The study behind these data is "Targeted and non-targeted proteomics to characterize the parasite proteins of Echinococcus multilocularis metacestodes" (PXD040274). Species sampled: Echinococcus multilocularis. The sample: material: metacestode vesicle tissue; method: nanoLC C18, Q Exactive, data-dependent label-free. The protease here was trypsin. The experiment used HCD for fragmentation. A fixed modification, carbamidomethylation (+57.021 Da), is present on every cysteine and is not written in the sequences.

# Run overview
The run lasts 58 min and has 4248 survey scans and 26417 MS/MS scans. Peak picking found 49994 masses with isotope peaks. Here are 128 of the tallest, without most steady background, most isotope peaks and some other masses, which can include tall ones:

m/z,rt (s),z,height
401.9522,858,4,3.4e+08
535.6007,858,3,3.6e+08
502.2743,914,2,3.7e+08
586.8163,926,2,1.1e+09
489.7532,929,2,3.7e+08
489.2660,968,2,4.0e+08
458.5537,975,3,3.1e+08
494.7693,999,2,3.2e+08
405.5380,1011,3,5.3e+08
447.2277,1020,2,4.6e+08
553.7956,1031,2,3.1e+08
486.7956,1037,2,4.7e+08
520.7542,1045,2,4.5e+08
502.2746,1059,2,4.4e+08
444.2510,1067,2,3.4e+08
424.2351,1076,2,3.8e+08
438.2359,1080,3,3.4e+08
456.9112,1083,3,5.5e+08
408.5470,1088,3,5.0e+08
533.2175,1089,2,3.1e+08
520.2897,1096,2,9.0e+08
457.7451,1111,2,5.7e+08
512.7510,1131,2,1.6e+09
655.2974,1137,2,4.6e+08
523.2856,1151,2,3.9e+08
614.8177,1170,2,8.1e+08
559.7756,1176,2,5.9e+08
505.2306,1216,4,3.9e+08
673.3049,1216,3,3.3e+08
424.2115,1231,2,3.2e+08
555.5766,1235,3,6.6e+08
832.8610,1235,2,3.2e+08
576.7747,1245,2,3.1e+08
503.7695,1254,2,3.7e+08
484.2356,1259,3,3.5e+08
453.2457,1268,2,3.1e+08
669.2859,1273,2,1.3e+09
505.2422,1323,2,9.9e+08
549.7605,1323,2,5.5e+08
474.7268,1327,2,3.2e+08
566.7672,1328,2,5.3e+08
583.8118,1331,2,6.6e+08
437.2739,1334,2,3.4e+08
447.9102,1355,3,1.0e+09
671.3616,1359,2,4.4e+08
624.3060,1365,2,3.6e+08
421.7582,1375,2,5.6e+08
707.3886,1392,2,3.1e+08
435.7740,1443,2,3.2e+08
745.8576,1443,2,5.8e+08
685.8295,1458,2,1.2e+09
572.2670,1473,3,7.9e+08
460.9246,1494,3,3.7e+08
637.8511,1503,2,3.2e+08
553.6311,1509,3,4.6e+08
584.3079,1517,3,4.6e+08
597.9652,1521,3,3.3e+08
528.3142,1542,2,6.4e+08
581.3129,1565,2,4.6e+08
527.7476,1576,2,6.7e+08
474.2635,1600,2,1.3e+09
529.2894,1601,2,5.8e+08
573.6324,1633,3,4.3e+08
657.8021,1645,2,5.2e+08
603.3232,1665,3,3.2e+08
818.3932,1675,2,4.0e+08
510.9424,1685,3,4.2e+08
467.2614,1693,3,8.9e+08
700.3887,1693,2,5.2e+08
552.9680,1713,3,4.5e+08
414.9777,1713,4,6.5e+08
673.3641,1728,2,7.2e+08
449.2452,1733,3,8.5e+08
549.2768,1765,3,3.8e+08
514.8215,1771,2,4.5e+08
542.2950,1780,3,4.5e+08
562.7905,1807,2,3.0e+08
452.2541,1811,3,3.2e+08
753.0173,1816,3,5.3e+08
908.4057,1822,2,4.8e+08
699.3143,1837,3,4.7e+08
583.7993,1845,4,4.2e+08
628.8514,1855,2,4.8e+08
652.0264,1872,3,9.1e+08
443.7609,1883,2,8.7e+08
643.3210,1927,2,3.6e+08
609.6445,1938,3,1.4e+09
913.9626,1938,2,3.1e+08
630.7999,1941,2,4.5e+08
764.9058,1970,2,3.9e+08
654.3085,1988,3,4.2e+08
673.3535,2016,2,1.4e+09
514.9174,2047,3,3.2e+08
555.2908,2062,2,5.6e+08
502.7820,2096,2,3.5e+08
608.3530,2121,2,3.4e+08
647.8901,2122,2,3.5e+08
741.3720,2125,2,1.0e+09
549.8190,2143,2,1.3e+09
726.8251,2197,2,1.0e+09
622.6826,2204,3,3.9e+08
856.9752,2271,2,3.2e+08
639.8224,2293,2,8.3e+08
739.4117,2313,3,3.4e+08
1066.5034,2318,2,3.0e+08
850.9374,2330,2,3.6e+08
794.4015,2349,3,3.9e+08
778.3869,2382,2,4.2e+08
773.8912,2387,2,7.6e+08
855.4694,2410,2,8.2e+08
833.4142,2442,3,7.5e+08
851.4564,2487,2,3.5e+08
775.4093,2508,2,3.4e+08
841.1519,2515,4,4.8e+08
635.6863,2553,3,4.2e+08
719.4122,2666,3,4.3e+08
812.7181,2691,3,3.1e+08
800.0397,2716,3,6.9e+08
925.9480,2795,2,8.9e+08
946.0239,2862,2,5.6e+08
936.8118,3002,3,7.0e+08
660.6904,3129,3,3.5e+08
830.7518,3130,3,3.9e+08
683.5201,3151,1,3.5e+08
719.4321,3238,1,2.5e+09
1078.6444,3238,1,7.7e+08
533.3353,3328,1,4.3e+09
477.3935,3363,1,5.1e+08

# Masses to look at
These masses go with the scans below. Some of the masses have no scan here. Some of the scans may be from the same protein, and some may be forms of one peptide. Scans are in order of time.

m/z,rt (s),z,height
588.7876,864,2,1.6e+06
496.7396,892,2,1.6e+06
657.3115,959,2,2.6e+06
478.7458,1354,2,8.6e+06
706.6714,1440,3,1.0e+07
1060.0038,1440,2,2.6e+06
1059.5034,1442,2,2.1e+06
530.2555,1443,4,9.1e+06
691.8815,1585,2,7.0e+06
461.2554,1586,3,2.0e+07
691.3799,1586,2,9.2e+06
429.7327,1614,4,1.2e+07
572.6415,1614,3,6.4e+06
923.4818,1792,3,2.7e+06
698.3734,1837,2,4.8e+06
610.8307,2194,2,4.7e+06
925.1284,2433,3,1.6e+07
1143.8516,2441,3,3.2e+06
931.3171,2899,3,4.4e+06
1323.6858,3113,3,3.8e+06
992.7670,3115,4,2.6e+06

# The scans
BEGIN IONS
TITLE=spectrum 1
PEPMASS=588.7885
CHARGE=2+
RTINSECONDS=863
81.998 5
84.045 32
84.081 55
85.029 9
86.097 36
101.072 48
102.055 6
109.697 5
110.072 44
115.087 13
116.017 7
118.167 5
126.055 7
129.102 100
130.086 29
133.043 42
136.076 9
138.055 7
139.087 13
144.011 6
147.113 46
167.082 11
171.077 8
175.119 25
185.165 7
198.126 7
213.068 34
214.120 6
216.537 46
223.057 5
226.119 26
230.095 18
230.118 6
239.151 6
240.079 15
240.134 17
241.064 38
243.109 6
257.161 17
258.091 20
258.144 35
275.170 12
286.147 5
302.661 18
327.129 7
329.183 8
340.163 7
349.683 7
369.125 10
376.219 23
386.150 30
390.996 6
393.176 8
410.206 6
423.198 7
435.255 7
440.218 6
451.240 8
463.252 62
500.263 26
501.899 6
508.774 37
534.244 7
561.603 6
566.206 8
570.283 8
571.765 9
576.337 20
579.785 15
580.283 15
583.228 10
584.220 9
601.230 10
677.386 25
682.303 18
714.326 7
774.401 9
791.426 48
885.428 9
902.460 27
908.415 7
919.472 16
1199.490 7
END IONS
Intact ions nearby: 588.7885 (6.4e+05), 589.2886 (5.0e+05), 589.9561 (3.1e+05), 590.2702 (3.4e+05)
Peak assignments:
129.102,y1-H2O
463.252,y4
84.081,immonium K-NH3
791.426,y7
101.072,immonium Q
147.113,y1
133.043,a1
508.774,y9 2+
86.097,immonium L/I
258.144,y2-NH3
84.045,immonium Q-NH3
386.150,b3
130.086,y1-NH3
902.460,y8-NH3
226.119,int. PQ
500.263,y9-NH3 2+
677.386,y6
376.219,y3
258.091,b2
576.337,y5
230.095,a2
257.161,y2-H2O
580.283,parent-H2O 2+ isotope
579.785,parent-H2O 2+
240.079,b2-H2O
275.170,y2
369.125,b3-NH3
583.228,b5-H2O
774.401,y7-NH3
584.220,b5-NH3
329.183,int. NTI
451.240,y8-H2O 2+
714.326,b6
198.126,int. PQ-CO
340.163,int. PQN
243.109,int. QN
Candidates, best first:
1) CPQNTISTQK - confident, 99%
Protein: Expressed protein (EmuJ_000303000, A0A068XT66)

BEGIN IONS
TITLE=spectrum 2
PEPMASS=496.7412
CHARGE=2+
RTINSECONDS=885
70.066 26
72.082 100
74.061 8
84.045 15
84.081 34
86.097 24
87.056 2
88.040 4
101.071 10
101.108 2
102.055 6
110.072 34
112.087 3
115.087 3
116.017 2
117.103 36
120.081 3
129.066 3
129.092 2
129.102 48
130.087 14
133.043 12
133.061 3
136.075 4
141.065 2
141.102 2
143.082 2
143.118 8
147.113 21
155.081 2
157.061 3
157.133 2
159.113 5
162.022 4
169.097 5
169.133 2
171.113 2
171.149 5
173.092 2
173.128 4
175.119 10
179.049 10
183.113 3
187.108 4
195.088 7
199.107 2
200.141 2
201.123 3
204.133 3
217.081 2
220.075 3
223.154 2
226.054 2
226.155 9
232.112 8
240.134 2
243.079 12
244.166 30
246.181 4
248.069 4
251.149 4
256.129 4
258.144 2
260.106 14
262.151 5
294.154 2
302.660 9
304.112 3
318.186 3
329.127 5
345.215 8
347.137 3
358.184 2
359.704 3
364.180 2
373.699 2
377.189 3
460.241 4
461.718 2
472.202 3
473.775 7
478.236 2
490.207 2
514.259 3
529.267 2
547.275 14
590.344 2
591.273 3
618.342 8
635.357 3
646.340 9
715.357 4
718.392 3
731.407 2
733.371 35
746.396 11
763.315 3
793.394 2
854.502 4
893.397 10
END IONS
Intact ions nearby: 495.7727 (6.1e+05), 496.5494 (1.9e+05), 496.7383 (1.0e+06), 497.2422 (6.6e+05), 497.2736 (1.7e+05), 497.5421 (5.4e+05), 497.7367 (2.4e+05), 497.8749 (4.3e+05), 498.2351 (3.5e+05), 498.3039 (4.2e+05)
Peak assignments:
72.082,immonium V
129.102,y1-H2O
733.371,y7
84.081,immonium K-NH3
244.166,y2
70.066,immonium P
147.113,y1
547.275,y5
260.106,b2
130.087,y1-NH3
133.043,immonium C(cam)
893.397,y8
226.155,y2-H2O
646.340,y6
345.215,y3
74.061,immonium T
232.112,a2
329.127,b3-H2O
715.357,y7-H2O
460.241,y4
88.040,immonium D
304.112,int. SDT
347.137,b3
101.108,immonium K
358.184,y7-H2O 2+
529.267,y5-H2O
Candidates, best first:
1) VCSVSDTPK - confident, 99%
Protein: Expressed protein (EmuJ_000303000, A0A068XT66)

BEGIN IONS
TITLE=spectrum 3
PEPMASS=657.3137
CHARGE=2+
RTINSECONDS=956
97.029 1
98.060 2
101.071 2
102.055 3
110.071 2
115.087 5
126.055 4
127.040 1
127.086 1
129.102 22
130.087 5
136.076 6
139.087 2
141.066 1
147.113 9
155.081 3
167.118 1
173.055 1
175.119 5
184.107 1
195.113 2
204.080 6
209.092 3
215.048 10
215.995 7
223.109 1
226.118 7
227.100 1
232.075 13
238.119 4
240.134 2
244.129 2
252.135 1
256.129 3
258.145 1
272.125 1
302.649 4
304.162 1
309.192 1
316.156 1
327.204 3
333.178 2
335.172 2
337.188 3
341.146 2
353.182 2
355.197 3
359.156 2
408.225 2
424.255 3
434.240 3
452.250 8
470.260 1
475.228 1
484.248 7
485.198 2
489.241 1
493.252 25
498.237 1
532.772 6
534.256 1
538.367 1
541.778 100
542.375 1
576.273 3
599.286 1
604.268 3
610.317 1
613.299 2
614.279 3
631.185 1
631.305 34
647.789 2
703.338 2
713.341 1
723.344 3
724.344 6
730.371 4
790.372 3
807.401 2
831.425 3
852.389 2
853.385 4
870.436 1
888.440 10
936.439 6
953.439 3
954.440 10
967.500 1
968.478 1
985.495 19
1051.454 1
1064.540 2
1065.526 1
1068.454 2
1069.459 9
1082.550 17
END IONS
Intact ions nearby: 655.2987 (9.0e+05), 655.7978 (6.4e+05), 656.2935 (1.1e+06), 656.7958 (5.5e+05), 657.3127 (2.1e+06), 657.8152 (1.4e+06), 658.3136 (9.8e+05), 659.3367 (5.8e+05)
Peak assignments:
541.778,y11 2+
631.305,y6
493.252,y10 2+
129.102,y1-H2O
985.495,y10
1082.550,y11
232.075,b2
888.440,y9
147.113,y1
452.250,int. PPGTV
484.248,y10-H2O 2+
532.772,y11-H2O 2+
204.080,a2
130.087,y1-NH3
730.371,y7
238.119,int. PGT-H2O
256.129,int. PGT
355.197,int. PGTV
831.425,y8
155.081,int. PG
614.279,y6-NH3
102.055,immonium E
1064.540,y11-H2O
353.182,int. PPGT
195.113,int. PP
613.299,y6-H2O
333.178,y3
485.198,int. PSNGE
534.256,y5
1065.526,y11-NH3
252.135,int. PPG
968.478,y10-NH3
870.436,y9-H2O
167.118,int. PP-CO
127.086,int. PG-CO
713.341,y7-NH3
258.145,y2-H2O
316.156,y6 2+
Candidates, best first:
1) ACPPGTVPSNGEK - confident, 99%
Protein: Expressed protein (EmuJ_000303000, A0A068XT66)

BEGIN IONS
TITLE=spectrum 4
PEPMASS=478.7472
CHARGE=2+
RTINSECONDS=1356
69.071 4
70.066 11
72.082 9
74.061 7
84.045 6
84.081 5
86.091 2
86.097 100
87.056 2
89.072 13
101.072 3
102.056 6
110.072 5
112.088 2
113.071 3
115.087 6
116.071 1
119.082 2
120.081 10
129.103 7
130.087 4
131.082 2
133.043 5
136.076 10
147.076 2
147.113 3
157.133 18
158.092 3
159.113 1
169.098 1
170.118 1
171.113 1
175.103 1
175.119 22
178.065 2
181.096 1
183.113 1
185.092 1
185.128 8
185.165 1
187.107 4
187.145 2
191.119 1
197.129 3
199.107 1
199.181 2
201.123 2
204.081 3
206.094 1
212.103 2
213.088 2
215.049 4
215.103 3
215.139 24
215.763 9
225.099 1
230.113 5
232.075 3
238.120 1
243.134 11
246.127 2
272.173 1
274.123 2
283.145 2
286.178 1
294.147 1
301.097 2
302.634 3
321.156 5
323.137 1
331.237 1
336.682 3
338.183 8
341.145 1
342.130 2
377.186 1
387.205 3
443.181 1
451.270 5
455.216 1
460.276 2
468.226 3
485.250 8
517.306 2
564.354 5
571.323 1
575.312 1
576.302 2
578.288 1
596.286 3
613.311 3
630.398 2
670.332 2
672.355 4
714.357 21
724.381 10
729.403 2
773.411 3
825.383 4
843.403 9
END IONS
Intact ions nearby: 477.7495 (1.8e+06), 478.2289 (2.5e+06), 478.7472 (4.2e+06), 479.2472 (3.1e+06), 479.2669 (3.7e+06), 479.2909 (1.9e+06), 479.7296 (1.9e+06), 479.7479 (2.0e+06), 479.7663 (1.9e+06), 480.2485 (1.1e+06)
Peak assignments:
86.097,immonium L/I
215.139,a2
175.119,y1
714.357,y5
243.134,b2
120.081,immonium F
136.076,immonium Y
843.403,y6
338.183,y2
485.250,y3
74.061,immonium T
84.045,immonium E-H2O
102.056,immonium E
321.156,y2-NH3
230.113,int. TQ
825.383,y6-H2O
158.092,y1-NH3
613.311,y4
596.286,y4-NH3
468.226,y3-NH3
101.072,immonium Q
112.088,immonium R-NH3
212.103,int. TQ-H2O
455.216,b4-NH3
Candidates, best first:
1) IETQFYR - confident, 99%
Protein: Nucleosome assembly protein (EmuJ_001042500, A0A068YKL8)

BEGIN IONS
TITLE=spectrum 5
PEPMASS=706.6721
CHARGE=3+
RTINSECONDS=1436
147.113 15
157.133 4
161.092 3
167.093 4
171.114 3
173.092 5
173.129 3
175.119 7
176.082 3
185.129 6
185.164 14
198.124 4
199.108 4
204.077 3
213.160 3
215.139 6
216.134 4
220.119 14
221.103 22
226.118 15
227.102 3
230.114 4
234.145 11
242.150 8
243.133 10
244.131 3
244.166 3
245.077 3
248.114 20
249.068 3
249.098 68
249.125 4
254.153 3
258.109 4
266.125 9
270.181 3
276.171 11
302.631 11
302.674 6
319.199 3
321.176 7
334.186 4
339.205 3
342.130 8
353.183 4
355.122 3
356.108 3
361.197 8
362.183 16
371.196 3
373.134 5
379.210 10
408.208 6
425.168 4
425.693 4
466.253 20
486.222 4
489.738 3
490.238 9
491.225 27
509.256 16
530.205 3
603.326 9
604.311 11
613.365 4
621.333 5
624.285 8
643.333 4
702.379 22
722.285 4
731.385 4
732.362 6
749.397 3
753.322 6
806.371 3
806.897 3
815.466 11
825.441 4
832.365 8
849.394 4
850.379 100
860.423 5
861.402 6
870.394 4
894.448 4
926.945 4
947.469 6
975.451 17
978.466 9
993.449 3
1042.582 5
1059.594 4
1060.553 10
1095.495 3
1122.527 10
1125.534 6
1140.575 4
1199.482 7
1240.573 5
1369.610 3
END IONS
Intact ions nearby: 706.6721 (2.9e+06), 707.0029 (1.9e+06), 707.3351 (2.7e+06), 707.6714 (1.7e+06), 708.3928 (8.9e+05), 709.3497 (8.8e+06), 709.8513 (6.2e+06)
Peak assignments:
850.379,y8
249.098,b2-NH3
491.225,b4-NH3
248.114,b2-H2O
975.451,b8-H2O
509.256,y5
362.183,b3-NH3
147.113,y1
276.171,int. FK
604.311,b5-NH3
234.145,y2
243.133,int. IE
379.210,b3
1122.527,b9-H2O
603.326,b5-H2O
266.125,b2
490.238,b4-H2O
978.466,y9
832.365,y8-H2O
342.130,int. PED
361.197,b3-H2O
624.285,y6
242.150,int. LQ
321.176,y3
215.139,int. IE-CO
732.362,b6-NH3
1125.534,y10
861.402,b7-NH3
408.208,y4
753.322,y7
860.423,b7-H2O
373.134,int. QED
1240.573,y11
621.333,b5
199.108,int. PE-CO
486.222,int. LQED
926.945,y16 2+
216.134,y2-H2O
425.693,y8 2+
230.114,int. QE-CO
258.109,int. QE
731.385,b6-H2O
870.394,y15 2+
993.449,b8
749.397,b6
530.205,int. PEDTS
1369.610,y12
227.102,int. PE
161.092,y3 2+
245.077,int. ED
355.122,int. QED-H2O
489.738,y9 2+
Candidates, best first:
1) QHIELQEDFKPEDTSSSK - confident, 99%
Protein: Nucleosome assembly protein (EmuJ_001042500, A0A068YKL8)
Likely co-fragmented peptide: TAAQNIIPASTGAAK, 2+, precursor 707.39. Ions: b2 173.092, b3 244.131, y8 702.379, y9 815.466, y11 1042.582

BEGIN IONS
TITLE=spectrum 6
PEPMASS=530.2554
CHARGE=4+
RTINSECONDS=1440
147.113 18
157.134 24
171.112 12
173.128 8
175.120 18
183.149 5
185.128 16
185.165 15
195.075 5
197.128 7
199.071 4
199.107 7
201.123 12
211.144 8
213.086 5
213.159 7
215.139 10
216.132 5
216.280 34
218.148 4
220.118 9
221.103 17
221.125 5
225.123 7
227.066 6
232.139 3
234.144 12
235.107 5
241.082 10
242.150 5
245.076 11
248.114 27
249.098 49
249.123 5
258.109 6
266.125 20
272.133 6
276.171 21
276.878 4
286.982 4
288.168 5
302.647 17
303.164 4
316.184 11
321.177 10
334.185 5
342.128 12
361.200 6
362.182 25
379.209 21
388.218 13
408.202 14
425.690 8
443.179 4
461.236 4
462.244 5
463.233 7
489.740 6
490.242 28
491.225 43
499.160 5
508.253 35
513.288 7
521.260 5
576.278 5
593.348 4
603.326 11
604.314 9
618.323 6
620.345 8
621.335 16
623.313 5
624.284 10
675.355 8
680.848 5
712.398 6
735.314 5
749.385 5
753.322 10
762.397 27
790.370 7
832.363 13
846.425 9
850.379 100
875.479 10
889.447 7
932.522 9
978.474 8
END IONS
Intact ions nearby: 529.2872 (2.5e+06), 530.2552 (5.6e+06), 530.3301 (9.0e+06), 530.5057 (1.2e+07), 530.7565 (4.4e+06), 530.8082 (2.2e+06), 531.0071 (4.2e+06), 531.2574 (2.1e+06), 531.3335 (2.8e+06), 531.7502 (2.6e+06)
The same neutral mass as scan 5, in a different charge state and at about the same time. Shared peaks include scan 5's y2, y3, y6, y7, y8, y8 2+, y9 and y9 2+.
Peak assignments:
850.379,y8
249.098,b2-NH3
491.225,b4-NH3
508.253,b4
490.242,b4-H2O
248.114,b2-H2O
362.182,b3-NH3
276.171,int. FK
379.209,b3
266.125,b2
147.113,y1
621.335,b5
832.363,y8-H2O
342.128,int. PED
234.144,y2
603.326,b5-H2O
245.076,int. ED
321.177,y3
624.284,y6
753.322,y7
604.314,b5-NH3
425.690,y8 2+
978.474,y9
489.740,y9 2+
227.066,int. ED-H2O
361.200,b3-H2O
258.109,int. QE
242.150,int. LQ
735.314,y7-H2O
749.385,b6
216.132,y2-H2O
443.179,int. PEDT
303.164,y3-H2O
Candidates, best first:
1) QHIELQEDFKPEDTSSSK - confident, 99%
Protein: Nucleosome assembly protein (EmuJ_001042500, A0A068YKL8)

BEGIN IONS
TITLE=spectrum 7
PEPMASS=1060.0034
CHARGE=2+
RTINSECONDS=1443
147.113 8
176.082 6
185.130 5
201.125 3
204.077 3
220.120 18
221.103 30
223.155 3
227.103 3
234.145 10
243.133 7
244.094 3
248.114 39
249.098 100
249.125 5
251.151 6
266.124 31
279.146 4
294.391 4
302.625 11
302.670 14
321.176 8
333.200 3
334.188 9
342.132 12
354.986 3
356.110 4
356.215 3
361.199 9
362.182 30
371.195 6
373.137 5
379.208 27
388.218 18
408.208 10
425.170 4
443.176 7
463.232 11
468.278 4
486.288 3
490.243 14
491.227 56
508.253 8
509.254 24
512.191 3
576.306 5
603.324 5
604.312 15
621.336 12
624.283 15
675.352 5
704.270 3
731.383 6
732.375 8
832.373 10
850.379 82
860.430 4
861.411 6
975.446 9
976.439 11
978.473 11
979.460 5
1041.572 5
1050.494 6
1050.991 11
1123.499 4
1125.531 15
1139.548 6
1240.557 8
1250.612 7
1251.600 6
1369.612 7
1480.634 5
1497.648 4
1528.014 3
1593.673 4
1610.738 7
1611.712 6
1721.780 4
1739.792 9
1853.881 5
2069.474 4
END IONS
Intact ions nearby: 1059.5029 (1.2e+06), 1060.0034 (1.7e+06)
Peak assignments:
249.098,b2-NH3
850.379,y8
491.227,b4-NH3
248.114,b2-H2O
266.124,b2
362.182,b3-NH3
379.208,b3
509.254,y5
604.312,b5-NH3
624.283,y6
1125.531,y10
490.243,b4-H2O
342.132,int. PED
621.336,b5
978.473,y9
976.439,b8-NH3
1050.991,parent-NH3 2+
234.145,y2
408.208,y4
832.373,y8-H2O
361.199,b3-H2O
975.446,b8-H2O
1739.792,y15
508.253,b4
1240.557,y11
321.176,y3
147.113,y1
1369.612,y12
243.133,int. IE
1610.738,y14
443.176,int. PEDT
1250.612,b10-H2O
861.411,b7-NH3
731.383,b6-H2O
1050.494,parent-H2O 2+
371.195,int. ELQ
251.151,int. HI
1251.600,b10-NH3
1480.634,y13-NH3
373.137,int. QED
603.324,b5-H2O
1123.499,b9-NH3
1721.780,y15-H2O
860.430,b7-H2O
356.215,int. IEL
227.103,int. PE
223.155,int. HI-CO
Candidates, best first:
1) QHIELQEDFKPEDTSSSK selected as M+1 - confident, 99%
Protein: Nucleosome assembly protein (EmuJ_001042500, A0A068YKL8)

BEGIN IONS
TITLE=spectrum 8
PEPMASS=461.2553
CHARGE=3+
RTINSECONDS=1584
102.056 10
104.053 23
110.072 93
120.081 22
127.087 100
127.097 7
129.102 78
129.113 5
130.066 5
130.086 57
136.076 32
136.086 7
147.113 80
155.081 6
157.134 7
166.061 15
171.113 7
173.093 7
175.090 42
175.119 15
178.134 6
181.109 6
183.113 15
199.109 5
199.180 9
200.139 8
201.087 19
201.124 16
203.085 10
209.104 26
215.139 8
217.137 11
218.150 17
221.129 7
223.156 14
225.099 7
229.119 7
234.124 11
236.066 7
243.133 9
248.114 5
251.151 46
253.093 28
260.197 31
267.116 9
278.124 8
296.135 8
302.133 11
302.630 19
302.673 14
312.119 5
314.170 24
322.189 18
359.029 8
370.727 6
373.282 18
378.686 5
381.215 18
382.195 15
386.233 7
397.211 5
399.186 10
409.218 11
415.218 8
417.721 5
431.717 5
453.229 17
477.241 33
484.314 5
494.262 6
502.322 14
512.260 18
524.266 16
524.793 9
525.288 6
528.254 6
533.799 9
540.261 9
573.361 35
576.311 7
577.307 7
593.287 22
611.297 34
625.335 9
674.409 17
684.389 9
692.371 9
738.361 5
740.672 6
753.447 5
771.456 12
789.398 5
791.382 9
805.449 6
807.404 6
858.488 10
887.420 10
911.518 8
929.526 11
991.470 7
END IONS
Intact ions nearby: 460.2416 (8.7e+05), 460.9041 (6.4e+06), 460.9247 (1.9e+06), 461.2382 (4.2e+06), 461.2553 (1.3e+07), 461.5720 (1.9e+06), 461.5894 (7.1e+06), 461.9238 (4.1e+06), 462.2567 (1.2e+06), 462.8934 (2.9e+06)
Peak assignments:
110.072,immonium H
147.113,y1
129.102,y1-H2O
130.086,y1-NH3
175.090,a2
573.361,y5
611.297,b6
260.197,y2
314.170,int. AEL
104.053,immonium M
593.287,b6-H2O
322.189,int. LHA
373.282,y3
453.229,b4
674.409,y6
524.266,b5
502.322,y4
771.456,y7
929.526,y9
302.133,int. TAE
409.218,int. LHAS
203.085,b2
858.488,y8
399.186,int. PTAE
102.056,immonium E
791.382,b8-H2O
533.799,y10 2+
524.793,y10-H2O 2+
415.218,int. TAEL
296.135,int. HAS
278.124,int. HAS-H2O
911.518,y9-H2O
386.233,y7 2+
991.470,b10-H2O
525.288,y10-NH3 2+
431.717,b9-H2O 2+
753.447,y7-H2O
484.314,y4-H2O
Candidates, best first:
1) AMLHASPTAELIK - confident, 99%
Protein: Nucleosome assembly protein (EmuJ_001042500, A0A068YKL8)

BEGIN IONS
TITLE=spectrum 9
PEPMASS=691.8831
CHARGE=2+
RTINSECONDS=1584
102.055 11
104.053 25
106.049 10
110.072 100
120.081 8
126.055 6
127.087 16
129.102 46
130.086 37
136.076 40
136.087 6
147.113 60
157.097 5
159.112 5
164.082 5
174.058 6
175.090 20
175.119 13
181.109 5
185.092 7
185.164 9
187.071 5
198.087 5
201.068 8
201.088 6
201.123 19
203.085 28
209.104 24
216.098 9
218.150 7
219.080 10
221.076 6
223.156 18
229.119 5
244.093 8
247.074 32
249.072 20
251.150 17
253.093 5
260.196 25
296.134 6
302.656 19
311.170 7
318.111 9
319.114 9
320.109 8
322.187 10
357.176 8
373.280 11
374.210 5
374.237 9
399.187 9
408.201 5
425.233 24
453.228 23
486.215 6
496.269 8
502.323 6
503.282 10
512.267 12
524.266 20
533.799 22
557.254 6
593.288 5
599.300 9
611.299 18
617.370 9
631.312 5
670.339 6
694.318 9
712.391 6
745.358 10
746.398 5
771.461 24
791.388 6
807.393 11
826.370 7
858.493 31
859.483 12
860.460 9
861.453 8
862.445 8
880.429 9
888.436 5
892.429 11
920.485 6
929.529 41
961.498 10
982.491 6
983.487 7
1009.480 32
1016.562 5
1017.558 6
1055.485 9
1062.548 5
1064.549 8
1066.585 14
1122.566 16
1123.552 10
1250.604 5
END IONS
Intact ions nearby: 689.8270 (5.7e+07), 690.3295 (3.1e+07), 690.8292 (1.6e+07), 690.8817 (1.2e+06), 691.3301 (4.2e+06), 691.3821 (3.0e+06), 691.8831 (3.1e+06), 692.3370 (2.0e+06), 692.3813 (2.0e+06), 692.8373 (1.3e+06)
Peak assignments:
110.072,immonium H
147.113,y1
129.102,y1-H2O
929.529,y9
130.086,y1-NH3
1009.480,b10
858.493,y8
203.085,b2
260.196,y2
104.053,immonium M
425.233,a4
209.104,int. HA
771.461,y7
453.228,b4
533.799,y10 2+
175.090,a2
524.266,b5
611.299,b6
223.156,int. LH-CO
251.150,int. LH
1122.566,b11
1066.585,y10
512.267,int. PTAEL
373.280,y3
102.055,immonium E
322.187,int. LHA
399.187,int. PTAE
880.429,b9
357.176,int. ASPT
496.269,a5
185.092,int. SP
502.323,y4
791.388,b8-H2O
296.134,int. HAS
201.088,int. AE
157.097,int. SP-CO
593.288,b6-H2O
181.109,int. HA-CO
Candidates, best first:
1) AMLHASPTAELIK selected as M+1 - confident, 99%
Protein: Nucleosome assembly protein (EmuJ_001042500, A0A068YKL8)

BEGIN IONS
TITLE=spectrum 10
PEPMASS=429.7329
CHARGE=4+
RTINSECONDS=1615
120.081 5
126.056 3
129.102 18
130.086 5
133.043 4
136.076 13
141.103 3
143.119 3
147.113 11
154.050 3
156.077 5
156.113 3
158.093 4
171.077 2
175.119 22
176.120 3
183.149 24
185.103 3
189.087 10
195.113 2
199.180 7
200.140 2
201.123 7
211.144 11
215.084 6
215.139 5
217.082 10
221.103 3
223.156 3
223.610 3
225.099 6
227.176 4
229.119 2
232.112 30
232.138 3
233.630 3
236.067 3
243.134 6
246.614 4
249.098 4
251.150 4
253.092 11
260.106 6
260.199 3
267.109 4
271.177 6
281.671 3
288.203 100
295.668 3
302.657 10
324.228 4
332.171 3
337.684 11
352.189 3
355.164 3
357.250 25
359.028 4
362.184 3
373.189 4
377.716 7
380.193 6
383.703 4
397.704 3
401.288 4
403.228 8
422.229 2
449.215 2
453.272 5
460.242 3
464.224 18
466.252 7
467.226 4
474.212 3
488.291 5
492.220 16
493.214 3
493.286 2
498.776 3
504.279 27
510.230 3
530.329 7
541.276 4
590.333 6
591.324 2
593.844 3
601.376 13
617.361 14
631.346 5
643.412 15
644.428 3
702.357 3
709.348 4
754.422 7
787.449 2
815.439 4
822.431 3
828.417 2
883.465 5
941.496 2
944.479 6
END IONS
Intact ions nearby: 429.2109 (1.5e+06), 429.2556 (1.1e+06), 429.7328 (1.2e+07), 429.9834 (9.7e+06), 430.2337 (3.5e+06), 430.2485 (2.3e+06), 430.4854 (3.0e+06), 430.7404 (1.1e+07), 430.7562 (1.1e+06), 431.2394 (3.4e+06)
Peak assignments:
288.203,y2
504.279,y4
175.119,y1
492.220,b4-H2O
617.361,y5
403.228,y3
377.716,y6 2+
754.422,y6
590.333,int. PILEH
380.193,int. LEH
944.479,b8-H2O
271.177,y2-NH3
453.272,int. PILE
883.465,y7
541.276,b9-H2O 2+
467.226,int. HLTD
815.439,b7-H2O
158.093,y1-NH3
246.614,b4-H2O 2+
324.228,int. PIL
498.776,y8 2+
362.184,int. LEH-H2O
702.357,b6-H2O
355.164,b3-H2O
510.230,b4
176.120,y1 isotope
Candidates, best first:
1) EKDHPILEHLTDIR - confident, 99%
Protein: Nucleosome assembly protein (EmuJ_001042500, A0A068YKL8)

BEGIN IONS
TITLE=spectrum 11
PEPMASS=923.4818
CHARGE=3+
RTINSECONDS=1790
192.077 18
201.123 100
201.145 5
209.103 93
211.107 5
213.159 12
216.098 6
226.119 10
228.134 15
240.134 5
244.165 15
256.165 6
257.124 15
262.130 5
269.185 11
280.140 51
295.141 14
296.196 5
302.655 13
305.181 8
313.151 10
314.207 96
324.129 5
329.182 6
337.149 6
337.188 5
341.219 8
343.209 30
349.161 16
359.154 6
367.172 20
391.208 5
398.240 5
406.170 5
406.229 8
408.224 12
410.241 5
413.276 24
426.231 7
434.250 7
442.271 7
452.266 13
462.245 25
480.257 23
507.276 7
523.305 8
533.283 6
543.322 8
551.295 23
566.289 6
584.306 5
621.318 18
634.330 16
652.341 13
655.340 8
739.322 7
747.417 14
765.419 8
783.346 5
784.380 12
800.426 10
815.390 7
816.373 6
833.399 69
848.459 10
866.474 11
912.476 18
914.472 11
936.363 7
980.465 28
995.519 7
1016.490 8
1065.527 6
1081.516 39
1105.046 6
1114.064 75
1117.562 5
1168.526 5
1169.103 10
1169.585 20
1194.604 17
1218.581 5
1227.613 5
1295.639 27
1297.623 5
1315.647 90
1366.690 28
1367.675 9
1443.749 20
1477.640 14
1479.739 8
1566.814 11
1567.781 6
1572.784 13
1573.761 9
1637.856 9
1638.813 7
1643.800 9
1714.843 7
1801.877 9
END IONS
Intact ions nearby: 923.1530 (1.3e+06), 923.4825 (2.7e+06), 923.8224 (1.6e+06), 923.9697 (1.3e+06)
Peak assignments:
201.123,b2
314.207,b3
1315.647,y12
1114.064,y22 2+
343.209,y3
413.276,b4
1443.749,y13
1169.585,y23-H2O 2+
1572.784,y14
313.151,int. PGAS
800.426,y7
226.119,int. PGA
1801.877,y17
1643.800,y15
1016.490,y9
543.322,y5
655.340,y6-NH3
442.271,y4
426.231,int. AEKP
1714.843,y16
329.182,int. AEK
216.098,int. GAS
359.154,int. QET
1105.046,b22-NH3 2+
1065.527,y21 2+
296.196,b3-H2O
1218.581,y11
1117.562,y10
1297.623,y12-H2O
Candidates, best first:
1) SLIVQ[+0.9840]PGASISAAEKPTTSEQETVPAR - possible, 55%
2) SLIVQPGASISAAEKPTTSEQETVPAR selected as M+1 - unlikely, 35%
Protein: Nucleolar protein 56 (EmuJ_000699800, A0A068Y8B1)

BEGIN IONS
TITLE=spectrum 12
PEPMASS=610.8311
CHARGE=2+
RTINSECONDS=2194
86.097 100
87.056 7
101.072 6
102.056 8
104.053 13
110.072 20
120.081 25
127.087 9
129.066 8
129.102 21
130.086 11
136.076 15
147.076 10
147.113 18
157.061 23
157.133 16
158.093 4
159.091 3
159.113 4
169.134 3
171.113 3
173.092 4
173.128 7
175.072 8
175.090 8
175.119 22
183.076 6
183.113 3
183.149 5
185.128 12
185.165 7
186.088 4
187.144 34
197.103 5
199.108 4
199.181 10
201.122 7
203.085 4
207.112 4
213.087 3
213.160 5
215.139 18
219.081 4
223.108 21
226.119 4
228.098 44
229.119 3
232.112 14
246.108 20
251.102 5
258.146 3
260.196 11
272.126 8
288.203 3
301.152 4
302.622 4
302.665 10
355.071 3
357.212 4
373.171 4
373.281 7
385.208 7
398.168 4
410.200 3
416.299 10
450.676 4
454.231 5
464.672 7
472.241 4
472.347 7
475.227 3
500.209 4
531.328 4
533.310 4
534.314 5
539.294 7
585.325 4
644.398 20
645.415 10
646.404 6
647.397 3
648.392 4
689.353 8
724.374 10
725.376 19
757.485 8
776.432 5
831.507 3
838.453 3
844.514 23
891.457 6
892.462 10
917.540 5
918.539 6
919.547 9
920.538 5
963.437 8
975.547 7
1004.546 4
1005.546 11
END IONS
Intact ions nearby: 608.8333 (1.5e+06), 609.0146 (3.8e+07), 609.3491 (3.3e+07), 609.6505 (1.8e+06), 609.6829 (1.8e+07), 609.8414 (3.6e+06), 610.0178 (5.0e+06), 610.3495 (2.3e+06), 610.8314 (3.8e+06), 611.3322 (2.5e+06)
Peak assignments:
86.097,immonium L/I
228.098,b3-H2O
157.061,b2-H2O
844.514,y8
129.102,y1-H2O
246.108,b3
644.398,y6
147.113,y1
104.053,immonium M
260.196,y2
130.086,y1-NH3
147.076,a2
175.072,b2
757.485,y7
272.126,int. GDV
373.281,y3
385.208,int. LGDV
975.547,y9
472.347,y4
373.171,int. SLGD
258.146,int. SLG
Candidates, best first:
1) SSAMSLGDVLLK - confident, 99%
Protein: Expressed protein (EmuJ_000303000, A0A068XT66)

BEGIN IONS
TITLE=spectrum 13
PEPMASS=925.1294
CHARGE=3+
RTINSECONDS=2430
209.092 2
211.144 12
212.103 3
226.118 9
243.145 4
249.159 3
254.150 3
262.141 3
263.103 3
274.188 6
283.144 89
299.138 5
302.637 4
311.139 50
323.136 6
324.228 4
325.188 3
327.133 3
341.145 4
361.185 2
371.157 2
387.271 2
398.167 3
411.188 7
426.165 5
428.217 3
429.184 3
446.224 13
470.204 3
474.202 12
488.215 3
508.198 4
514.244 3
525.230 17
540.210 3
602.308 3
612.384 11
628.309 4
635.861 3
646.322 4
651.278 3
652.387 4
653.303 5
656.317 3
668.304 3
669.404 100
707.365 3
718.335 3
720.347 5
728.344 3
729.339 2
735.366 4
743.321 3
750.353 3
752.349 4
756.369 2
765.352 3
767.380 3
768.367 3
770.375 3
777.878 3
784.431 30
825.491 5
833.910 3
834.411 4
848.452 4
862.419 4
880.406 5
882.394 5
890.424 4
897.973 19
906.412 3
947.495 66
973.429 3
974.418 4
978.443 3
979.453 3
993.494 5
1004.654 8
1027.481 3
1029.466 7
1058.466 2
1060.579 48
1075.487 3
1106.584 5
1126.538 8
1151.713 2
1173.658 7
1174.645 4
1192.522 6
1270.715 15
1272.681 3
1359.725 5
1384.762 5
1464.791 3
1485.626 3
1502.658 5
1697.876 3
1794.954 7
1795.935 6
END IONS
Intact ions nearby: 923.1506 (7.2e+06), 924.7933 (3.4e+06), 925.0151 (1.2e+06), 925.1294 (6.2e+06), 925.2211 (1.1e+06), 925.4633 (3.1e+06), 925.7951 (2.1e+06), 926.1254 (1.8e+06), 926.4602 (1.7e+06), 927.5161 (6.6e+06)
Peak assignments:
669.404,y6
283.144,a2
947.495,y8
311.139,b2
1060.579,y9
784.431,y7
897.973,y16 2+
525.230,int. PPSEN
1270.715,y11
474.202,b3
211.144,int. PL
612.384,y5
226.118,int. PQ
1173.658,y10
411.188,int. PPSE
274.188,y2
323.136,int. ENP-H2O
426.165,int. YFD
1502.658,b12
299.138,int. YY-CO
1384.762,y12
243.145,int. NK
341.145,int. ENP
324.228,int. PLL
212.103,int. NP
325.188,int. NPL
327.133,int. YY
743.321,b12-NH3 2+
540.210,int. YFDN
979.453,b7 isotope
978.443,b7
263.103,int. FD
635.861,y11 2+
398.167,int. DGPQ
1075.487,b8
1485.626,b12-NH3
1697.876,y15
387.271,y3
1058.466,b8-NH3
Candidates, best first:
1) FYYFDNKPPSENPLLYDGPQIVR selected as M+1 - confident, 99%
Protein: Nucleosome assembly protein (EmuJ_001042500, A0A068YKL8)

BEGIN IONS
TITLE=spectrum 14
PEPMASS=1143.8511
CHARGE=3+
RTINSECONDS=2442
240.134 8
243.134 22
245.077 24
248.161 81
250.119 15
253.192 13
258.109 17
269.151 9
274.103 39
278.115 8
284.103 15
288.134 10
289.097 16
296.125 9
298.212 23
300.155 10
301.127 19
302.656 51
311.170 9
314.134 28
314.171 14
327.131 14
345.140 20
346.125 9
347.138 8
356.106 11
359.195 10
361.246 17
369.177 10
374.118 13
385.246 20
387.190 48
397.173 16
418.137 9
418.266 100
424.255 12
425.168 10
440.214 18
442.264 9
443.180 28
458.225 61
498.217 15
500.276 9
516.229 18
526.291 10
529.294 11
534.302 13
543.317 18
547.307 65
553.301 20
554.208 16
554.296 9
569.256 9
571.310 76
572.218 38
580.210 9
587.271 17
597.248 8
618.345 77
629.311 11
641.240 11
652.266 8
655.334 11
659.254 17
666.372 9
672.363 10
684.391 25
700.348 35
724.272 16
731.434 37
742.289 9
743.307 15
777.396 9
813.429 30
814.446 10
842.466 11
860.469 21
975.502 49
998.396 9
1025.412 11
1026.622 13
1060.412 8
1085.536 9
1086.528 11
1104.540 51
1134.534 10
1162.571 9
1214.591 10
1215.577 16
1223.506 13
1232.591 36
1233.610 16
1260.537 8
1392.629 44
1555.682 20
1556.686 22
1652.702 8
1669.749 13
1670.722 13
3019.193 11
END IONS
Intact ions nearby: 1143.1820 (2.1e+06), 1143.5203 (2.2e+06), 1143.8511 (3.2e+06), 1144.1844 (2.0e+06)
Peak assignments:
418.266,y4
248.161,y2
618.345,y6
571.310,b6
547.307,y5
1104.540,y10
975.502,y9
387.190,int. ISGE
1392.629,y12
274.103,int. SGE
572.218,int. PTDEE
731.434,y7
1232.591,y11
813.429,b8
314.134,int. PTD
443.180,int. EPTD
684.391,b7
245.077,int. DE
298.212,b3
243.134,int. EI
1556.686,y27-H2O 2+
860.469,y8
553.301,b6-H2O
385.246,b4
1555.682,y13
301.127,int. WN
543.317,a6
361.246,y3
258.109,int. QE
659.254,int. PTDEES
1215.577,y11-NH3
289.097,int. CQ
250.119,int. NY-CO
314.171,int. ELA
374.118,int. DEE
1669.749,y14
424.255,b5-H2O
529.294,y5-H2O
842.466,y8-H2O
356.106,int. DEE-H2O
1086.528,y10-H2O
288.134,int. TW
1214.591,y11-H2O
300.155,int. GEI
346.125,int. TDE
666.372,b7-H2O
442.264,b5
418.137,int. CQE
296.125,int. PTD-H2O
278.115,int. NY
1652.702,y14-NH3
Candidates, best first:
1) AIISGEIEPTDEESTWNYCQEDELAEGLTK selected as M+2 - probable, 85%
2) AIISGEIEPTDEESTWN[+0.9840]YCQEDELAEGLTK selected as M+1 - unlikely, 10%
Protein: Nucleosome assembly protein (EmuJ_001042500, A0A068YKL8)

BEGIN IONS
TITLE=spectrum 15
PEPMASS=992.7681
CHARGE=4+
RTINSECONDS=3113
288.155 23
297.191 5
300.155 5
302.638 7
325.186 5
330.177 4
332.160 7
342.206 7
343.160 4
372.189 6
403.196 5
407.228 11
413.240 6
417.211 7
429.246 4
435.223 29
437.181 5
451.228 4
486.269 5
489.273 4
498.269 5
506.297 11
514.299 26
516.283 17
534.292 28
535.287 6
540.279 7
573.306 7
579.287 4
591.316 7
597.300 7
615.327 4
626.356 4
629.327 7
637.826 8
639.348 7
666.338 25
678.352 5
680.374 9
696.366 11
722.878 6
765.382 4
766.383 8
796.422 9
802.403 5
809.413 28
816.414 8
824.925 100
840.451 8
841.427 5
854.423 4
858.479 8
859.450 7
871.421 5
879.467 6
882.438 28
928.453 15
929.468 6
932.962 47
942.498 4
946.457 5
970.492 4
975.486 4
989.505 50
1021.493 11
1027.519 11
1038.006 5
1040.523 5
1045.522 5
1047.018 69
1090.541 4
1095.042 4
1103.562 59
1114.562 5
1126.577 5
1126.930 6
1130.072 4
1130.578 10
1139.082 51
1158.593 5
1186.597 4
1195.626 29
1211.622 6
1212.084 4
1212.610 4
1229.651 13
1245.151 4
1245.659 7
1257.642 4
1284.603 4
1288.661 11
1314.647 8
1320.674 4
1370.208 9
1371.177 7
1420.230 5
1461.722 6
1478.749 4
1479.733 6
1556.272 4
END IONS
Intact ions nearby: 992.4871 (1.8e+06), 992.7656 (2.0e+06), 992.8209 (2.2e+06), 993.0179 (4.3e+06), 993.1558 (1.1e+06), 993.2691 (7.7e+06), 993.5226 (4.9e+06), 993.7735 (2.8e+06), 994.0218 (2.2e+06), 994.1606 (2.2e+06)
Peak assignments:
824.925,y15 2+
1047.018,y19 2+
1103.562,y20 2+
1139.082,y21 2+
989.505,y18 2+
932.962,y17 2+
435.223,b4
1195.626,y22 2+
882.438,y16 2+
809.413,y7
534.292,b5
666.338,y12 2+
288.155,b3
516.283,b5-H2O
1229.651,b13
1288.661,y24 2+
506.297,a5
407.228,a4
1021.493,y9
1130.578,b12
796.422,y14 2+
680.374,y6
1370.208,y25 2+
840.451,b9-H2O
637.826,y11 2+
1314.647,y12-NH3
858.479,b9
816.414,y15-NH3 2+
540.279,int. PGLGSQ
417.211,b4-H2O
859.450,y24 3+
1245.659,y23 2+ isotope
591.316,b6
573.306,b6-H2O
722.878,y13 2+
1461.722,b15-H2O
413.240,int. LALD
1479.733,b15
372.189,int. GSQV
1038.006,y19-H2O 2+
300.155,int. ALD
325.186,int. GPGL
1126.577,y32 3+
1095.042,y20-NH3 2+
1245.151,y23 2+
1130.072,y21-H2O 2+
Candidates, best first:
1) SSIFVGPGLGSQVYSVLALDLTDGFLGPRPDESAYLAR - confident, 99%
Protein: Expressed protein (EmuJ_000303000, A0A068XT66)

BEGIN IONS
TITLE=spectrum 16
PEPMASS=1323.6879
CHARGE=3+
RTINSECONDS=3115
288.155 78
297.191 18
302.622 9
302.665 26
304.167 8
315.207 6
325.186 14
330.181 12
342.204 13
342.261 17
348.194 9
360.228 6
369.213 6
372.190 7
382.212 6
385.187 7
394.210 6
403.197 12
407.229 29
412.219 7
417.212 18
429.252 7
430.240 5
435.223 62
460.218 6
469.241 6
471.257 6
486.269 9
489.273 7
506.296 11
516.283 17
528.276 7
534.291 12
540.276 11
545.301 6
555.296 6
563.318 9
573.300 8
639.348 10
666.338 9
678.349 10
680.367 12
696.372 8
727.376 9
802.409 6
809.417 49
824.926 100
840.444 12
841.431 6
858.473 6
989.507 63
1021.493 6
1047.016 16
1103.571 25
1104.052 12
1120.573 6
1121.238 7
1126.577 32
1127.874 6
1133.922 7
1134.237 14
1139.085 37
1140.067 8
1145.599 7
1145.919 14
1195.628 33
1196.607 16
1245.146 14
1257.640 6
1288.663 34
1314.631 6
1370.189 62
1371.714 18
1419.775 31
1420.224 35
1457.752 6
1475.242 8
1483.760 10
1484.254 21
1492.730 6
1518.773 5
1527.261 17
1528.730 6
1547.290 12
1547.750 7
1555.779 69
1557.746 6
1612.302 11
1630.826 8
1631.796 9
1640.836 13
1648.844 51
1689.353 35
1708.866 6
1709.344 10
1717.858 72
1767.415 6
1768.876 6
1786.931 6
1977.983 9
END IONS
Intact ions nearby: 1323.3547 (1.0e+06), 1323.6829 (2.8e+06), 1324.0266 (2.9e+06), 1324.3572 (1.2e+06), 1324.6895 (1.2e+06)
Peak assignments:
824.926,y15 2+
288.155,b3
1717.858,y33 2+
1555.779,y29 2+
989.507,y18 2+
435.223,b4
1370.189,y25 2+
1648.844,y15
809.417,y7
1139.085,y21 2+
1689.353,y32 2+
1288.663,y24 2+
1195.628,y22 2+
407.229,a4
1103.571,y20 2+
1484.254,y27 2+ isotope
417.212,b4-H2O
1527.261,y28 2+
516.283,b5-H2O
1047.016,y19 2+
325.186,int. GPGL
1245.146,y23 2+
342.204,int. LDL
1640.836,y31 2+
330.181,int. SIF-H2O
680.367,y6
534.291,b5
1547.290,y29-NH3 2+
540.276,int. PGLGSQ
506.296,a5
1483.760,y27 2+
1709.344,y33-NH3 2+
666.338,y12 2+
1977.983,y18
1631.796,y15-NH3
727.376,b8-H2O
348.194,int. SIF
304.167,int. FVG
573.300,b6-H2O
1630.826,y15-H2O
1475.242,y27-NH3 2+
372.190,int. GSQV
412.219,int. PGLGS
1767.415,y34 2+
1021.493,y9
1257.640,y11-NH3
1708.866,y33-H2O 2+
1314.631,y12-NH3
360.228,int. IFV
858.473,b9
1518.773,y28-NH3 2+
Candidates, best first:
1) SSIFVGPGLGSQVYSVLALDLTDGFLGPRPDESAYLAR selected as M+1 - confident, 99%
Protein: Expressed protein (EmuJ_000303000, A0A068XT66)

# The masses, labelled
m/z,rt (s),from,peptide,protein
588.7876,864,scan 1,CPQNTISTQK,Expressed protein (A0A068XT66)
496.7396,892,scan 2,VCSVSDTPK,Expressed protein (A0A068XT66)
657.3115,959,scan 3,ACPPGTVPSNGEK,Expressed protein (A0A068XT66)
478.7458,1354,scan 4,IETQFYR,Nucleosome assembly protein (A0A068YKL8)
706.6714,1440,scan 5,QHIELQEDFKPEDTSSSK,Nucleosome assembly protein (A0A068YKL8)
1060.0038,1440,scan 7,QHIELQEDFKPEDTSSSK selected as M+1,Nucleosome assembly protein (A0A068YKL8)
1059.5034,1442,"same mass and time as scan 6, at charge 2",QHIELQEDFKPEDTSSSK,Nucleosome assembly protein (A0A068YKL8)
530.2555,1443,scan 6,QHIELQEDFKPEDTSSSK,Nucleosome assembly protein (A0A068YKL8)
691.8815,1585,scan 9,AMLHASPTAELIK selected as M+1,Nucleosome assembly protein (A0A068YKL8)
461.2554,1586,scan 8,AMLHASPTAELIK,Nucleosome assembly protein (A0A068YKL8)
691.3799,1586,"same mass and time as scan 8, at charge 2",AMLHASPTAELIK,Nucleosome assembly protein (A0A068YKL8)
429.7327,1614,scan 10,EKDHPILEHLTDIR,Nucleosome assembly protein (A0A068YKL8)
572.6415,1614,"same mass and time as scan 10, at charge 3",EKDHPILEHLTDIR,Nucleosome assembly protein (A0A068YKL8)
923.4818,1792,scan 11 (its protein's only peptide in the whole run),SLIVQ[+0.9840]PGASISAAEKPTTSEQETVPAR (uncertain),Nucleolar protein 56 (A0A068Y8B1) (rests on one peptide)
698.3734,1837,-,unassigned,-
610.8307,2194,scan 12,SSAMSLGDVLLK,Expressed protein (A0A068XT66)
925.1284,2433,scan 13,FYYFDNKPPSENPLLYDGPQIVR selected as M+1,Nucleosome assembly protein (A0A068YKL8)
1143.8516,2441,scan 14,AIISGEIEPTDEESTWNYCQEDELAEGLTK selected as M+2,Nucleosome assembly protein (A0A068YKL8)
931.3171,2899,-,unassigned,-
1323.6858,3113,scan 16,SSIFVGPGLGSQVYSVLALDLTDGFLGPRPDESAYLAR selected as M+1,Expressed protein (A0A068XT66)
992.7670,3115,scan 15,SSIFVGPGLGSQVYSVLALDLTDGFLGPRPDESAYLAR,Expressed protein (A0A068XT66)

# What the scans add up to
- Scans 1, 2, 3, 12, 15 and 16: 5 peptides of Expressed protein (EmuJ_000303000, A0A068XT66). These scans cover residues 51-59, 265-274, 422-459, 622-634 and 727-738 of its 1022 residues.
- Scans 4, 5, 6, 7, 8, 9, 10, 13 and 14: 6 peptides of Nucleosome assembly protein (EmuJ_001042500, A0A068YKL8). These scans cover residues 49-55, 89-136, 145-171 and 203-225 of its 379 residues.